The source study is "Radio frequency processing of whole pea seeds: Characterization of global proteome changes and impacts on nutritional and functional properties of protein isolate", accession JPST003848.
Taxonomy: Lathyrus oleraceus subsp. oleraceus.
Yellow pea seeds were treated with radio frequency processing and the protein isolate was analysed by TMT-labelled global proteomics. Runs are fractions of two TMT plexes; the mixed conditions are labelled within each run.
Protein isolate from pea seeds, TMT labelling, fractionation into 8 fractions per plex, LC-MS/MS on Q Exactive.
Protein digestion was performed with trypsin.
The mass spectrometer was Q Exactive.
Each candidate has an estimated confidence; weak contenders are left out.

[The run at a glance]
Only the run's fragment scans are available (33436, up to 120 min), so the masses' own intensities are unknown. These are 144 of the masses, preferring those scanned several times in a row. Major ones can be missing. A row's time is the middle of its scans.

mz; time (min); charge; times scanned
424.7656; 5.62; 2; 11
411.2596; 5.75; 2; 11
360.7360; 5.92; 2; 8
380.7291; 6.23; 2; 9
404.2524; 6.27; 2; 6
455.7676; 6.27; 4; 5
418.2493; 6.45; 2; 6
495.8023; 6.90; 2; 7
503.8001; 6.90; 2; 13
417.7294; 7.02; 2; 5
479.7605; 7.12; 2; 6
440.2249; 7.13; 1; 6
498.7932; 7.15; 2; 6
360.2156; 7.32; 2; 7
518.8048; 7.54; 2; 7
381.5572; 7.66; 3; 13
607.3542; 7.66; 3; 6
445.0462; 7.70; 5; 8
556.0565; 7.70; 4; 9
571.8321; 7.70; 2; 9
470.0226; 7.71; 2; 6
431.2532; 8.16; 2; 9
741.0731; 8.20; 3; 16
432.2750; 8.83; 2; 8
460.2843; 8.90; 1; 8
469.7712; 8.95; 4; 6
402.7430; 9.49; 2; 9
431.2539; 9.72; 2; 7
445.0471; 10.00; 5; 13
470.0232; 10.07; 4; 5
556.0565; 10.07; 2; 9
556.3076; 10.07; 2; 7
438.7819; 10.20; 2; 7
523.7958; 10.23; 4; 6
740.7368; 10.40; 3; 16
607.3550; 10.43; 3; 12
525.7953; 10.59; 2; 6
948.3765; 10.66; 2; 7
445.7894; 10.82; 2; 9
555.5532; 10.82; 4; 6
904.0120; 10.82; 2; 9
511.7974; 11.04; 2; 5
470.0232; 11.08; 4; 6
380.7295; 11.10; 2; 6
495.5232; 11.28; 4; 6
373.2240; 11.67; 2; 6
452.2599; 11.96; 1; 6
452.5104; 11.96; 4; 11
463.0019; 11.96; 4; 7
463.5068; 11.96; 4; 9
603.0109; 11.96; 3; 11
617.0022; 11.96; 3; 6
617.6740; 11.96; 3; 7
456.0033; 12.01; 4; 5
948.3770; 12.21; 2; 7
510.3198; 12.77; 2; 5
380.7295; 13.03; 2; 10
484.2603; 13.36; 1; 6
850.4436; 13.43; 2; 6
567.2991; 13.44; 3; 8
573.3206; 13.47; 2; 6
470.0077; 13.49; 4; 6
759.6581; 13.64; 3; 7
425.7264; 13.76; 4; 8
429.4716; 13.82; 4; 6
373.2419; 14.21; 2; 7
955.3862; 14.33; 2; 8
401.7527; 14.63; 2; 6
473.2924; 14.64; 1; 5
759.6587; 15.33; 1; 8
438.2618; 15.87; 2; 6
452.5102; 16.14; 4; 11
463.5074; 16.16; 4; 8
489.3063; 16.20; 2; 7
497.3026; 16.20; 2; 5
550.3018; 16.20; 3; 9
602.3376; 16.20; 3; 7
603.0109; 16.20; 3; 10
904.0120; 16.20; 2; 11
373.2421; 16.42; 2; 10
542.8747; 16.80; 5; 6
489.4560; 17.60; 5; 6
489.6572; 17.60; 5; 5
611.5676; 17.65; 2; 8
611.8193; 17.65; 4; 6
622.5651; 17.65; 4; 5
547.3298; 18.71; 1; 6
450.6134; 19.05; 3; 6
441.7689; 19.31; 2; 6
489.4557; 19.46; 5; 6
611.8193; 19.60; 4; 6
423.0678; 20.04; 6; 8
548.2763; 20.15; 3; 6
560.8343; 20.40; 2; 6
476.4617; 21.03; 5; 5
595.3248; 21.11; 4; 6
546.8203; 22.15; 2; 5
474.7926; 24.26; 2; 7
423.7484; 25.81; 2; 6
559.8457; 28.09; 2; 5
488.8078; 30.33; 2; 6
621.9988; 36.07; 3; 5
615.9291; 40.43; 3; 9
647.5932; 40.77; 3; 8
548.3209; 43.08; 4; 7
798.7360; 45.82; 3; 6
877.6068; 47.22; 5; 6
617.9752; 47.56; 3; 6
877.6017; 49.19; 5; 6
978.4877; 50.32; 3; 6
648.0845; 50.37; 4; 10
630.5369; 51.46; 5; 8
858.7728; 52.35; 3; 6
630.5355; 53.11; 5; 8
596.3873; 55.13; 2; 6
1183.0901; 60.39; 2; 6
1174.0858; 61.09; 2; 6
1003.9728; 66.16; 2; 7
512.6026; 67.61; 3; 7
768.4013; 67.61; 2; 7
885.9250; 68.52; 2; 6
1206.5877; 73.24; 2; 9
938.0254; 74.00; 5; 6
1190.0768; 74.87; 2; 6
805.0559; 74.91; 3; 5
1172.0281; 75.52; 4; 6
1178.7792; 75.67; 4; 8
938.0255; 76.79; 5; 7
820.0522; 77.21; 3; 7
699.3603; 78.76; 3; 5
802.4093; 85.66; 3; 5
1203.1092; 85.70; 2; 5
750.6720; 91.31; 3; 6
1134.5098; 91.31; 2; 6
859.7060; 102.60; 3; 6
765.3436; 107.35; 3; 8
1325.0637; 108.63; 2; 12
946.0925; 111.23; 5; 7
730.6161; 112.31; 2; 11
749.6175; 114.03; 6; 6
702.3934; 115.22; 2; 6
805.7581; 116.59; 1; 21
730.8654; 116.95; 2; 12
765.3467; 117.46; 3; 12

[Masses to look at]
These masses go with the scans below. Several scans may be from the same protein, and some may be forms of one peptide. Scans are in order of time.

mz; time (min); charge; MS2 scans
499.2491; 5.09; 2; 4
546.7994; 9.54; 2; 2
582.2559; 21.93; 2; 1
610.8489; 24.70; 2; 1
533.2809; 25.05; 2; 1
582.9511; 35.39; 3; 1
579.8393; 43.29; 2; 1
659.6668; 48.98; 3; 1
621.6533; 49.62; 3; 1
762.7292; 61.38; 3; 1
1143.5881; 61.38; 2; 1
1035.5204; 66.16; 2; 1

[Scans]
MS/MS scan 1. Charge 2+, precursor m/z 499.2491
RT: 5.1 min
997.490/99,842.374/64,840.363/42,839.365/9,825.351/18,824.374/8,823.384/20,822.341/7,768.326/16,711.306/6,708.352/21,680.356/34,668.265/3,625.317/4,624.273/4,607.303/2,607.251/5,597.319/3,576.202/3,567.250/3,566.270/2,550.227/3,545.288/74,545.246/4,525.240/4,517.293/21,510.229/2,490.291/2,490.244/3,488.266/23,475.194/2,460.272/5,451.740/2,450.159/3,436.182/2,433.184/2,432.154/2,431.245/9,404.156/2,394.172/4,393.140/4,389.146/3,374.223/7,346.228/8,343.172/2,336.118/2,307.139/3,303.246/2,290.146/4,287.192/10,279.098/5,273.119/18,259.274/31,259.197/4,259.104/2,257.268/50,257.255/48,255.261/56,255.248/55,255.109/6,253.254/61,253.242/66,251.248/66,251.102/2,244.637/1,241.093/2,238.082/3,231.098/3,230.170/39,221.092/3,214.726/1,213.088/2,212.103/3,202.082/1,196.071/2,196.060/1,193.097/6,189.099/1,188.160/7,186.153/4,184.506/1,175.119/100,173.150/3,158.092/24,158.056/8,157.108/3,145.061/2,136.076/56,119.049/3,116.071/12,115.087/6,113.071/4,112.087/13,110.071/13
Marked peaks: 175.119: y1 +R, 290.146: y2 +D, 510.229: y4 +GY, 567.250: y5 +G, 624.273: y6 +G, 711.306: y7 +S, 287.192: b1 +(+229.16)-G, 374.223: b2 +S, 431.245: b3 +G, 488.266: b4 +G, 545.288: b5 +G, 708.352: b6 +Y, 823.384: b7 +D, 157.108: y1-H2O, 158.092: y1-NH3, 273.119: y2-NH3, 436.182: y3-NH3, 550.227: y5-NH3, 607.251: y6-NH3, 259.197: a1, 346.228: a2, 460.272: a4, 517.293: a5, 680.356: a6, 490.244: parent-H2O++, 997.490: parent, 202.082: internal SGG, 259.104: internal SGGG, 336.118: internal GYD, 393.140: internal GGYD, 112.087: immonium R-NH3, 136.076: immonium Y, 230.170: cleaved tag
Matches:
* (+229.16)-GSGGGYDR (0.99)
Protein: Proteasome subunit alpha type (KIW84_013565, A0A9D5BKT1)

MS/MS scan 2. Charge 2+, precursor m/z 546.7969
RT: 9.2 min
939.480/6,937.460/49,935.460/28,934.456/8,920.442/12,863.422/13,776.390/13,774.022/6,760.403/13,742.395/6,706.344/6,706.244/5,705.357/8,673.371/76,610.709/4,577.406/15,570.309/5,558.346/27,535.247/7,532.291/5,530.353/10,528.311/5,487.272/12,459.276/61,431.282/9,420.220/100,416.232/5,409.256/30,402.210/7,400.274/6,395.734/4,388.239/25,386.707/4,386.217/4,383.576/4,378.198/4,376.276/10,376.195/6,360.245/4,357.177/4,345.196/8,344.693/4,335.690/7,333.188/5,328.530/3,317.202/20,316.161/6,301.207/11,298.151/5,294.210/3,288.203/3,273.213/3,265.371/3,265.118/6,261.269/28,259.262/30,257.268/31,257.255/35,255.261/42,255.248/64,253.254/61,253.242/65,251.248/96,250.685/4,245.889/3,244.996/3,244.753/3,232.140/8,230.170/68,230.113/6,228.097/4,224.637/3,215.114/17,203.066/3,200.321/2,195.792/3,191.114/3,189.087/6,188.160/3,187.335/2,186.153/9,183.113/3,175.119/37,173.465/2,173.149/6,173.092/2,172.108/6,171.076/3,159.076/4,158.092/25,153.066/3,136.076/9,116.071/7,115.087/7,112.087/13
Marked peaks: 175.119: y1 +R, 232.140: y2 +G, 333.188: y3 +T, 420.220: y4 +S, 535.247: y5 +D, 705.357: y7 +AV, 776.390: y8 +A, 317.202: b1 +(+229.16)-S, 388.239: b2 +A, 459.276: b3 +A, 558.346: b4 +V, 673.371: b5 +D, 760.403: b6 +S, 158.092: y1-NH3, 215.114: y2-NH3, 316.161: y3-NH3, 402.210: y4-H2O, 742.395: b6-H2O, 360.245: a2, 431.282: a3, 530.353: a4, 357.177: internal AAVD, 112.087: immonium R-NH3, 230.170: cleaved tag
Matches:
* (+229.16)-SAAVDSTGR (0.99)
Protein: phosphoglucomutase (alpha-D-glucose-1,6-bisphosphate-dependent) (KIW84_064953, A0A9D5A9R0)

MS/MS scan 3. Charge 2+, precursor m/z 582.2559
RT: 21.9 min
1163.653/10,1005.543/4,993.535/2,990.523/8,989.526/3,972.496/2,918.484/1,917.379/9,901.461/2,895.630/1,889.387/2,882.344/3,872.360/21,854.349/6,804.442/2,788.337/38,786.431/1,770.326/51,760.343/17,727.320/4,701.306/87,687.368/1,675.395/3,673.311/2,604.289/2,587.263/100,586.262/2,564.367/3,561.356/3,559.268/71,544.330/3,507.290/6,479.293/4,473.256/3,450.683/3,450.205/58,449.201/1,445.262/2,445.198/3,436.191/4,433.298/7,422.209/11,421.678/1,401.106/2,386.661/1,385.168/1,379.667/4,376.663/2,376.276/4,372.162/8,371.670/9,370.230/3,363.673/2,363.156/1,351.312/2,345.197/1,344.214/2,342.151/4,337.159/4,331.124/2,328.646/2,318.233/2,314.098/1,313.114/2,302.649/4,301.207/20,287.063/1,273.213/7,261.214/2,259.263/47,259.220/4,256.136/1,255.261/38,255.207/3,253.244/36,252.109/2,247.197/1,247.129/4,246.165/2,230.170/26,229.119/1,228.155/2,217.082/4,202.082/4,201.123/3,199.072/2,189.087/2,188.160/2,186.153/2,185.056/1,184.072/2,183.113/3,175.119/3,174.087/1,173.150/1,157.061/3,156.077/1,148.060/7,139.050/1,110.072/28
Marked peaks: 148.060: y1 +E, 247.129: y2 +V, 301.207: b1 +[+229.1629]-A, 450.205: b2 +C[+45.9877], 587.263: b3 +H, 701.306: b4 +N, 788.337: b5 +S, 917.379: b6 +E, 229.119: y2-H2O, 445.198: y4-H2O, 342.151: b4-H2O++, 770.326: b5-H2O, 450.683: b6-NH3++, 273.213: a1, 422.209: a2, 559.268: a3, 673.311: a4, 760.343: a5, 889.387: a6, 174.087: internal NS-CO, 184.072: internal NS-H2O, 189.087: internal SE-CO, 199.072: internal SE-H2O, 202.082: internal NS, 217.082: internal SE, 252.109: internal HN, 287.063: internal C[+45.9877]H, 313.114: internal NSE-H2O, 331.124: internal NSE, 401.106: internal C[+45.9877]HN, 110.072: immonium H, 230.170: cleaved tag
Matches:
* [+229.1629]-AC[+45.9877]HNSEVE (0.70)
Protein: Seed trypsin/chymotrypsin inhibitor TI5-72 (TI572, Q41066) (or a close relative), if the peptide is right

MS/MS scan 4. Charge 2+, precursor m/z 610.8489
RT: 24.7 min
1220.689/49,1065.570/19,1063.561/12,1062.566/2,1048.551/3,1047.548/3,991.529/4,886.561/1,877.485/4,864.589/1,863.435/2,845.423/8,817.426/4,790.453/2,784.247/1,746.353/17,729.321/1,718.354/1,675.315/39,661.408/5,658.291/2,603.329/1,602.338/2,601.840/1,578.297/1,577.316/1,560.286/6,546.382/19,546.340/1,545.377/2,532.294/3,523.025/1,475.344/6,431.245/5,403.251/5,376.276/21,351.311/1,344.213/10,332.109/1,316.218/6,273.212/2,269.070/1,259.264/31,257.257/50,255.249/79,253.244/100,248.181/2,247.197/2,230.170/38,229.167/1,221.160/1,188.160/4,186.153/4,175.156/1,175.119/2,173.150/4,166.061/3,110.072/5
Marked peaks: 376.276: y1 +K(+229.16), 475.344: y2 +V, 546.382: y3 +A, 661.408: y4 +D, 790.453: y5 +E, 877.485: y6 +S, 344.213: b1 +(+229.16)-N, 431.245: b2 +S, 560.286: b3 +E, 675.315: b4 +D, 746.353: b5 +A, 845.423: b6 +V, 658.291: b4-NH3, 729.321: b5-NH3, 316.218: a1, 403.251: a2, 532.294: a3, 718.354: a5, 817.426: a6, 601.840: parent-H2O++, 602.338: parent-NH3++, 1220.689: parent, 332.109: internal SED, 230.170: cleaved tag
Matches:
* (+229.16)-NSEDAVK(+229.16) (0.99)
Protein: phosphoglucomutase (alpha-D-glucose-1,6-bisphosphate-dependent) (KIW84_064953, A0A9D5A9R0)

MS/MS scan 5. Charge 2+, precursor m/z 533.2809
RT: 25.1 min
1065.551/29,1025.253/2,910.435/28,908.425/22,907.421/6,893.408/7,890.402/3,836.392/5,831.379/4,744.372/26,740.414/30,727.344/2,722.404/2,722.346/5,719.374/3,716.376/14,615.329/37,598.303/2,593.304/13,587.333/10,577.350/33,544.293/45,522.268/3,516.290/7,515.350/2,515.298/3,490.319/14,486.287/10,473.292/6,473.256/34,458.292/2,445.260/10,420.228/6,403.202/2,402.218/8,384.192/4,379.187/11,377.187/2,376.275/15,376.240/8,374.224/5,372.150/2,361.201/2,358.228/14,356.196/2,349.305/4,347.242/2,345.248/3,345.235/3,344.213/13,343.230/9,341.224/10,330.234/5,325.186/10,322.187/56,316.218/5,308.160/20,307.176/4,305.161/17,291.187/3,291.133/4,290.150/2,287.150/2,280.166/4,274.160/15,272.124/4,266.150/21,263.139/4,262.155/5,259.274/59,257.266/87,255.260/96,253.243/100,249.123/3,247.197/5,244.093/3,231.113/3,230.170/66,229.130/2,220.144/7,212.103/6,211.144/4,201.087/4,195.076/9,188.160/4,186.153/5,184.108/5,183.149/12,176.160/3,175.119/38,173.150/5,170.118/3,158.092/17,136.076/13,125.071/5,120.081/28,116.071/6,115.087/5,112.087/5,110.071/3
Marked peaks: 175.119: y1 +R, 322.187: y2 +F, 522.268: y4 +AE, 593.304: y5 +A, 722.346: y6 +E, 344.213: b1 +(+229.16)-N, 473.256: b2 +E, 544.293: b3 +A, 615.329: b4 +A, 744.372: b5 +E, 158.092: y1-NH3, 305.161: y2-NH3, 598.303: b4-NH3, 727.344: b5-NH3, 316.218: a1, 445.260: a2, 587.333: a4, 716.376: a5, 1065.551: parent, 272.124: internal EAA, 112.087: immonium R-NH3, 120.081: immonium F, 230.170: cleaved tag
Matches:
* (+229.16)-NEAAEFR (0.99)
Protein: Proteasome subunit alpha type (KIW84_013565, A0A9D5BKT1)

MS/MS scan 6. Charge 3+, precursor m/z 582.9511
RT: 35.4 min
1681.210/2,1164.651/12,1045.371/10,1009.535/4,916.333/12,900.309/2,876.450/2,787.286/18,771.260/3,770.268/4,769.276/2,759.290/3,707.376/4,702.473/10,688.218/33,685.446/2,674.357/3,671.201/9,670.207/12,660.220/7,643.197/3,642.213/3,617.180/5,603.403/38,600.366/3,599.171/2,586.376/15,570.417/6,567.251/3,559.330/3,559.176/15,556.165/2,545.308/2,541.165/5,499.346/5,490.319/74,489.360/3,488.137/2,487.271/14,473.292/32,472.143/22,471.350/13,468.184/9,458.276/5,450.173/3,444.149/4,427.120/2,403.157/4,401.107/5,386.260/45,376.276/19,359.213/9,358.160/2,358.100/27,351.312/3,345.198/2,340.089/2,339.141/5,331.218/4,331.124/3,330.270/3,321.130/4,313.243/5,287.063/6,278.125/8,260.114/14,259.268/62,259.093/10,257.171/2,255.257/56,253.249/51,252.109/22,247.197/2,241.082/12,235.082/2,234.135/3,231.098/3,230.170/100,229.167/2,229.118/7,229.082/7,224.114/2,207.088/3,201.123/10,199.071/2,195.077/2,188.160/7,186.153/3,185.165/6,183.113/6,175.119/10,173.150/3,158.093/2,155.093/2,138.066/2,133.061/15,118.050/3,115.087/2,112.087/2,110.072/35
Marked peaks: 133.061: y1 +N, 490.319: y2 +K[+229.1629], 603.403: y3 +I, 702.473: y4 +V, 358.100: b3 +AC[+45.9877]H, 472.143: b4 +N, 559.176: b5 +S, 688.218: b6 +E, 787.286: b7 +V, 916.333: b8 +E, 1045.371: b9 +E, 473.292: y2-NH3, 586.376: y3-NH3, 685.446: y4-NH3, 340.089: b3-H2O, 541.165: b5-H2O, 670.207: b6-H2O, 769.276: b7-H2O, 444.149: a4, 660.220: a6, 759.290: a7, 321.130: internal HNS-H2O, 331.124: internal NSE, 339.141: internal HNS, 358.160: internal EVE, 401.107: internal C[+45.9877]HN, 468.184: internal HNSE, 488.137: internal C[+45.9877]HNS, 570.417: internal VIK[+229.1629], 110.072: immonium H, 230.170: cleaved tag
Matches:
* AC[+45.9877]HNSEVEEVIK[+229.1629]N (0.90)
Protein: Seed trypsin/chymotrypsin inhibitor TI5-72 (TI572, Q41066) (or a close relative)

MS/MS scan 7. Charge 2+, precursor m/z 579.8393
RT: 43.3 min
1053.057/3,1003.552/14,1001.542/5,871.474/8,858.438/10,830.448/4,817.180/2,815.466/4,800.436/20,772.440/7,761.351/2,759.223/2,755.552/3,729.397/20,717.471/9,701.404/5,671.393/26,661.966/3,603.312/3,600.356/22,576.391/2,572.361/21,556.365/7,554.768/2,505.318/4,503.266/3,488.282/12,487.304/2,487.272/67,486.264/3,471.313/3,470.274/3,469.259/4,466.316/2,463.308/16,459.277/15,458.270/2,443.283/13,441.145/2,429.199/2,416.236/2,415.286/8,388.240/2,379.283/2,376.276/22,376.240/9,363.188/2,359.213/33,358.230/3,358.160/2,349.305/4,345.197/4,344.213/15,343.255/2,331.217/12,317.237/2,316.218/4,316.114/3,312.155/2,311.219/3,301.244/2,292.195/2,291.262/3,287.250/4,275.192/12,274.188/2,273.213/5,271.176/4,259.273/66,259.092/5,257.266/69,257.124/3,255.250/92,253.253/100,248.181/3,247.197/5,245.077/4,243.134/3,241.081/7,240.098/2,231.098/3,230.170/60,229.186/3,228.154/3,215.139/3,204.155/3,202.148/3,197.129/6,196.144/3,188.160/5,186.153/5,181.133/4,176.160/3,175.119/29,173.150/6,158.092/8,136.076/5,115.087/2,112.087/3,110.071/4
Marked peaks: 175.119: y1 +R, 488.282: y4 +EAI, 603.312: y5 +D, 815.466: y7 +VI, 344.213: b1 +(+229.16)-N, 443.283: b2 +V, 556.365: b3 +I, 671.393: b4 +D, 800.436: b5 +E, 871.474: b6 +A, 158.092: y1-NH3, 271.176: y2-NH3, 470.274: y4-H2O, 316.218: a1, 415.286: a2, 772.440: a5, 112.087: immonium R-NH3, 230.170: cleaved tag
Matches:
* (+229.16)-NVIDEAIR (0.99)
Protein: phosphoglucomutase (alpha-D-glucose-1,6-bisphosphate-dependent) (KIW84_064953, A0A9D5A9R0)

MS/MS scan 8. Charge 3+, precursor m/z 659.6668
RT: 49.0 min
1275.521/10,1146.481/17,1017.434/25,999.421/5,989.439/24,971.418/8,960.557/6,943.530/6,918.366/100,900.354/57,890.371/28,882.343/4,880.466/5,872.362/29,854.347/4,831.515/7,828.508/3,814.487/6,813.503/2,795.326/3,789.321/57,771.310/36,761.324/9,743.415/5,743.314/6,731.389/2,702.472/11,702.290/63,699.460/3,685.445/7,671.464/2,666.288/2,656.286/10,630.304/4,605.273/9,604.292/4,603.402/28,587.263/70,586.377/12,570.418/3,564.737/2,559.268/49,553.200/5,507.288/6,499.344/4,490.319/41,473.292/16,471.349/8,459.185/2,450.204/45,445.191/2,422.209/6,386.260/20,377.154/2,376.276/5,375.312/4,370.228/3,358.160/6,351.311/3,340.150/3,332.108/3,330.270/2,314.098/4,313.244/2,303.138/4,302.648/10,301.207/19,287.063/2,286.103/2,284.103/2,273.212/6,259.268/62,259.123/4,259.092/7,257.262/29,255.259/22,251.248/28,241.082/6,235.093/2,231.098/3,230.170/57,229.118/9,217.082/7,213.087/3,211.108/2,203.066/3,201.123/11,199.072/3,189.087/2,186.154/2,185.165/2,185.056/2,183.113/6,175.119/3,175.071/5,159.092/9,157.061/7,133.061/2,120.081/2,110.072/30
Against scan 6, this peptide measures about 230.15 Da heavier. The peaks in common include that scan's y1, y2, y3 and y4. Moved by the same mass: scan 6's b4 to 702.290, b5 to 789.321, b6 to 918.366, b7 to 1017.434, b8 to 1146.481.
Marked peaks: 133.061: y1 +N, 490.319: y2 +K[+229.1629], 603.402: y3 +I, 702.472: y4 +V, 831.515: y5 +E, 960.557: y6 +E, 301.207: b1 +[+229.1629]-A, 450.204: b2 +C[+45.9877], 587.263: b3 +H, 702.290: b4 +N[+0.9840], 789.321: b5 +S, 918.366: b6 +E, 1017.434: b7 +V, 1146.481: b8 +E, 1275.521: b9 +E, 473.292: y2-NH3, 586.377: y3-NH3, 685.445: y4-NH3, 813.503: y5-H2O, 814.487: y5-NH3, 943.530: y6-NH3, 771.310: b5-H2O, 900.354: b6-H2O, 999.421: b7-H2O, 564.737: b8-H2O++, 273.212: a1, 422.209: a2, 559.268: a3, 761.324: a5, 890.371: a6, 989.439: a7, 175.071: internal N[+0.9840]S-CO, 185.056: internal N[+0.9840]S-H2O, 189.087: internal SE-CO, 199.072: internal SE-H2O, 201.123: internal EV-CO, 203.066: internal N[+0.9840]S, 211.108: internal EV-H2O, 217.082: internal SE, 229.118: internal EV, 231.098: internal EE-CO, 241.082: internal EE-H2O, 259.092: internal EE, 287.063: internal C[+45.9877]H, 314.098: internal N[+0.9840]SE-H2O, 332.108: internal N[+0.9840]SE, 340.150: internal EVE-H2O, 358.160: internal EVE, 445.191: internal SEVE, 471.349: internal IK[+229.1629], 570.418: internal VIK[+229.1629], 699.460: internal EVIK[+229.1629], 110.072: immonium H, 230.170: cleaved tag
Matches:
* [+229.1629]-AC[+45.9877]HN[+0.9840]SEVEEVIK[+229.1629]N (0.90)
Protein: Seed trypsin/chymotrypsin inhibitor TI5-72 (TI572, Q41066) (or a close relative)

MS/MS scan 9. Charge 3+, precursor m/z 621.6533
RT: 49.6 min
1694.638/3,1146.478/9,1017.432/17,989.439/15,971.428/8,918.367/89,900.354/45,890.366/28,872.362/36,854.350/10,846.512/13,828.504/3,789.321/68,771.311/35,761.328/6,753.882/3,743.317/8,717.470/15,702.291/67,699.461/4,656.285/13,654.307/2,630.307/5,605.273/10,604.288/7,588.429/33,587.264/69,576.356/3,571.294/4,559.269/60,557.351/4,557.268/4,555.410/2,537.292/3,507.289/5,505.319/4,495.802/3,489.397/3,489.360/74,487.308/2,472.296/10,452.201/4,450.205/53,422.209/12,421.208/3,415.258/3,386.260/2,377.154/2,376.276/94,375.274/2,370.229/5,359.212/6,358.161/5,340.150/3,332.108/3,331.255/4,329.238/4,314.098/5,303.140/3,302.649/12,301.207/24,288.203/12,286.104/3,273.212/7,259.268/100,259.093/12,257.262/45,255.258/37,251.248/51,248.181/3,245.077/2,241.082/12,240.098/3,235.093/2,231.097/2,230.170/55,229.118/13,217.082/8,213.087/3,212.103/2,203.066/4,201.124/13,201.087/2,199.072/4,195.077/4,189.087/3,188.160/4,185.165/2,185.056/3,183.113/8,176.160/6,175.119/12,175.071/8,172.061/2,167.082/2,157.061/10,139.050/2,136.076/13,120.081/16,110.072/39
Compared with scan 8, the neutral mass is about 114.04 Da lighter. The peaks in common include that scan's b1, b2, b3, b4, b5, b6, b7 and b8. Moved by the same mass: scan 8's y2 to 376.276 (y1 here), y3 to 489.360 (y2 here), y4 to 588.429 (y3 here), y5 to 717.470 (y4 here), y6 to 846.512 (y5 here).
Marked peaks: 376.276: y1 +K[+229.1629], 489.360: y2 +I, 588.429: y3 +V, 717.470: y4 +E, 846.512: y5 +E, 301.207: b1 +[+229.1629]-A, 450.205: b2 +C[+45.9877], 587.264: b3 +H, 702.291: b4 +N[+0.9840], 789.321: b5 +S, 918.367: b6 +E, 1017.432: b7 +V, 1146.478: b8 +E, 699.461: y4-H2O, 828.504: y5-H2O, 771.311: b5-H2O, 900.354: b6-H2O, 273.212: a1, 422.209: a2, 559.269: a3, 761.328: a5, 890.366: a6, 989.439: a7, 175.071: internal N[+0.9840]S-CO, 185.056: internal N[+0.9840]S-H2O, 189.087: internal SE-CO, 199.072: internal SE-H2O, 201.124: internal EV-CO, 203.066: internal N[+0.9840]S, 217.082: internal SE, 229.118: internal EV, 231.097: internal EE-CO, 241.082: internal EE-H2O, 259.093: internal EE, 314.098: internal N[+0.9840]SE-H2O, 332.108: internal N[+0.9840]SE, 340.150: internal EVE-H2O, 358.161: internal EVE, 110.072: immonium H, 230.170: cleaved tag
Matches:
* [+229.1629]-AC[+45.9877]HN[+0.9840]SEVEEVIK[+229.1629] (0.90)
Protein: Seed trypsin/chymotrypsin inhibitor TI5-72 (TI572, Q41066) (or a close relative)

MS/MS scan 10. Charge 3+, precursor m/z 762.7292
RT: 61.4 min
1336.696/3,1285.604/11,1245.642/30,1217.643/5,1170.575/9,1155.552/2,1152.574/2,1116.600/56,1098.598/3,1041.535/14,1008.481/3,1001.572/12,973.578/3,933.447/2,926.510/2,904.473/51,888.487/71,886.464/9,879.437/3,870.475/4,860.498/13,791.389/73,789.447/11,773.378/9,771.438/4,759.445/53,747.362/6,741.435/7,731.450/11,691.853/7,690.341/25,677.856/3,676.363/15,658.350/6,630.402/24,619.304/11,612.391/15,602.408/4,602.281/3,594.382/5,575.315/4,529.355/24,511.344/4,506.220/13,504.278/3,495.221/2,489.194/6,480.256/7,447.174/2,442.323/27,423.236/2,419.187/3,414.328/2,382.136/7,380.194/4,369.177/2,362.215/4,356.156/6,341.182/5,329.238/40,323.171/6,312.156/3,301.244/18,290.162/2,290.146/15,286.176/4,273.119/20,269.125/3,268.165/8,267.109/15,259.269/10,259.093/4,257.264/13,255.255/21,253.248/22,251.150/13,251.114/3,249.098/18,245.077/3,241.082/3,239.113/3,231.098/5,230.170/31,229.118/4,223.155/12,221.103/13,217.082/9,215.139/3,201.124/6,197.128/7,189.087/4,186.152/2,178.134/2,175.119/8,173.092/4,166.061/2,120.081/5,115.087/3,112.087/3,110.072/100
Marked peaks: 290.146: y2 +RD, 419.187: y3 +E, 506.220: y4 +S, 619.304: y5 +I, 690.341: y6 +A, 791.389: y7 +T, 904.473: y8 +L, 1041.535: y9 +H, 1170.575: y10 +E, 1285.604: y11 +D, 329.238: b1 +(+229.16)-V, 442.323: b2 +L, 529.355: b3 +S, 630.402: b4 +T, 759.445: b5 +E, 888.487: b6 +E, 1001.572: b7 +I, 1116.600: b8 +D, 1245.642: b9 +E, 691.853: b10++ +H, 273.119: y2-NH3, 489.194: y4-NH3, 602.281: y5-NH3, 773.378: y7-H2O, 886.464: y8-H2O, 1152.574: y10-H2O, 511.344: b3-H2O, 612.391: b4-H2O, 741.435: b5-H2O, 870.475: b6-H2O, 1098.598: b8-H2O, 301.244: a1, 414.328: a2, 602.408: a4, 731.450: a5, 860.498: a6, 973.578: a7, 1217.643: a9, 173.092: internal TA, 189.087: internal ST, 197.128: internal LT-H2O, 201.124: internal LS, 215.139: internal LT, 217.082: internal SE, 223.155: internal HL-CO, 229.118: internal ID, 231.098: internal TE, 239.113: internal EH-CO, 241.082: internal EE-H2O, 245.077: internal DE, 249.098: internal EH-H2O, 251.150: internal HL, 259.093: internal EE, 267.109: internal EH, 268.165: internal LTA-H2O, 286.176: internal LTA, 380.194: internal EHL, 382.136: internal DEH, 423.236: internal HLTA, 447.174: internal STEE, 495.221: internal IDEH, 110.072: immonium H, 112.087: immonium R-NH3, 230.170: cleaved tag
Matches:
* (+229.16)-VLSTEEIDEHLTAISERD (0.99)
Protein: Proteasome subunit alpha type (KIW84_013565, A0A9D5BKT1)

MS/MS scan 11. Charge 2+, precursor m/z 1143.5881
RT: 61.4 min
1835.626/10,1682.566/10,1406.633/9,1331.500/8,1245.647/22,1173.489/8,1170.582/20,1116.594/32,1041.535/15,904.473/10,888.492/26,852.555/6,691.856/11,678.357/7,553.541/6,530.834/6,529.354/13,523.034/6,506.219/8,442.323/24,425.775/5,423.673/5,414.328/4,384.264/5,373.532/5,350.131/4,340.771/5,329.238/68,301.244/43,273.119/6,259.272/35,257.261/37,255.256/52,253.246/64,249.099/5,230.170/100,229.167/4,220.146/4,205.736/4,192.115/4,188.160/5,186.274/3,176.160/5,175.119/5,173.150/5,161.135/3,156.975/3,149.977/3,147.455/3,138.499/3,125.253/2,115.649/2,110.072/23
The same neutral mass as scan 10, at another charge and at about the same time. Shared peaks include that scan's b6, b8, b9, b10++, y4, y8, y9 and y10.
Marked peaks: 506.219: y4, 904.473: y8, 1041.535: y9 +H, 1170.582: y10 +E, 329.238: b1 +(+229.16)-V, 442.323: b2 +L, 529.354: b3 +S, 888.492: b6 +TEE, 1116.594: b8 +ID, 1245.647: b9 +E, 691.856: b10++ +H, 273.119: y2-NH3, 301.244: a1, 414.328: a2, 110.072: immonium H, 230.170: cleaved tag
Matches:
* (+229.16)-VLSTEEIDEHLTAISERD (0.90)
Protein: Proteasome subunit alpha type (KIW84_013565, A0A9D5BKT1)

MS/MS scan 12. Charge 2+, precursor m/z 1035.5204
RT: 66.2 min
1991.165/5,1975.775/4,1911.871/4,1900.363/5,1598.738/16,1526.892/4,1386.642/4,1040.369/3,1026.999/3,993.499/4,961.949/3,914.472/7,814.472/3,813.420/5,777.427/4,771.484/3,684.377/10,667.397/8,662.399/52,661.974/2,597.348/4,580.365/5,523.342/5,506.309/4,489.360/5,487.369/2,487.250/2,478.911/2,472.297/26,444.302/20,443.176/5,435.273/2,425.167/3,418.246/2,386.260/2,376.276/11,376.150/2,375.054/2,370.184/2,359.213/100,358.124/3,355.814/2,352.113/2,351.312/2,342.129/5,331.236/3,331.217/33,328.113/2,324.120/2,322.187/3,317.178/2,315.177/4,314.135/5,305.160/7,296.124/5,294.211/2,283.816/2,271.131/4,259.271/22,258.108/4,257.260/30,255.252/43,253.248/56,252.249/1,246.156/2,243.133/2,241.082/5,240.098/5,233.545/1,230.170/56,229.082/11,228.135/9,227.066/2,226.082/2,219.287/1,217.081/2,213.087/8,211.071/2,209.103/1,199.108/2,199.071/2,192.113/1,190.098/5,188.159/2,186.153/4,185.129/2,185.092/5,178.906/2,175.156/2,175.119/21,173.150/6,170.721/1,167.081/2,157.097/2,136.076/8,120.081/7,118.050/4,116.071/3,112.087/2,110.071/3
Marked peaks: 175.119: y1 +R, 322.187: y2 +F, 435.273: y3 +L, 506.309: y4 +A, 662.399: y6 +GV, 777.427: y7 +D, 993.499: y9 +SE, 1386.642: y12 +ETY, 1598.738: y14 +PD, 359.213: b1 +(+229.16)-E, 472.297: b2 +I, 684.377: b4 +PD, 813.420: b5 +E, 914.472: b6 +T, 305.160: y2-NH3, 418.246: y3-NH3, 331.217: a1, 444.302: a2, 1026.999: parent-NH3++, 157.097: internal GV, 185.092: internal PD-CO, 185.129: internal AL, 199.071: internal SE-H2O, 213.087: internal PD, 217.081: internal SE, 228.135: internal GVA, 324.120: internal PDE-H2O, 342.129: internal PDE, 443.176: internal PDET, 112.087: immonium R-NH3, 120.081: immonium F, 136.076: immonium Y, 230.170: cleaved tag
Matches:
* (+229.16)-EIPDETYSEDGVALFR (0.99)
Protein: Villin-4 (KIW84_014048, A0A9D5GYM0)

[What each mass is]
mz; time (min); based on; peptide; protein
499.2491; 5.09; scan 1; (+229.16)-GSGGGYDR; Proteasome subunit alpha type (A0A9D5BKT1)
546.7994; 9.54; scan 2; (+229.16)-SAAVDSTGR; phosphoglucomutase (alpha-D-glucose-1,6-bisphosphate-dependent) (A0A9D5A9R0)
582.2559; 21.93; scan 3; [+229.1629]-AC[+45.9877]HNSEVE (uncertain); TI572 (or a close relative), if the peptide is right
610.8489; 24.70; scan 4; (+229.16)-NSEDAVK(+229.16); phosphoglucomutase (alpha-D-glucose-1,6-bisphosphate-dependent) (A0A9D5A9R0)
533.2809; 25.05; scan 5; (+229.16)-NEAAEFR; Proteasome subunit alpha type (A0A9D5BKT1)
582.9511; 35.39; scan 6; AC[+45.9877]HNSEVEEVIK[+229.1629]N; TI572 (or a close relative)
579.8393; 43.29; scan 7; (+229.16)-NVIDEAIR; phosphoglucomutase (alpha-D-glucose-1,6-bisphosphate-dependent) (A0A9D5A9R0)
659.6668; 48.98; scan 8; [+229.1629]-AC[+45.9877]HN[+0.9840]SEVEEVIK[+229.1629]N; TI572 (or a close relative)
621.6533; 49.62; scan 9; [+229.1629]-AC[+45.9877]HN[+0.9840]SEVEEVIK[+229.1629]; TI572 (or a close relative)
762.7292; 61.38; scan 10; (+229.16)-VLSTEEIDEHLTAISERD; Proteasome subunit alpha type (A0A9D5BKT1)
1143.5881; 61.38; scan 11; (+229.16)-VLSTEEIDEHLTAISERD; Proteasome subunit alpha type (A0A9D5BKT1)
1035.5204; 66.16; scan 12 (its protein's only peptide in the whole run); (+229.16)-EIPDETYSEDGVALFR; Villin-4 (A0A9D5GYM0) (rests on one peptide)

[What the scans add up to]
- Scans 1, 5, 10 and 11: 3 peptides of Proteasome subunit alpha type (KIW84_013565, A0A9D5BKT1). These scans cover residues 4-11, 96-102 and 229-246 of its 246 residues.
- Scans 2, 4 and 7: 3 peptides of phosphoglucomutase (alpha-D-glucose-1,6-bisphosphate-dependent) (KIW84_064953, A0A9D5A9R0). These scans cover residues 370-378, 433-440 and 586-592 of its 618 residues.
- Scans 6, 8 and 9: 2 peptides of Seed trypsin/chymotrypsin inhibitor TI5-72 (TI572, Q41066). These scans cover residues 102-114 of its 114 residues. Each could also come from a close relative. Scan 3 may belong here too.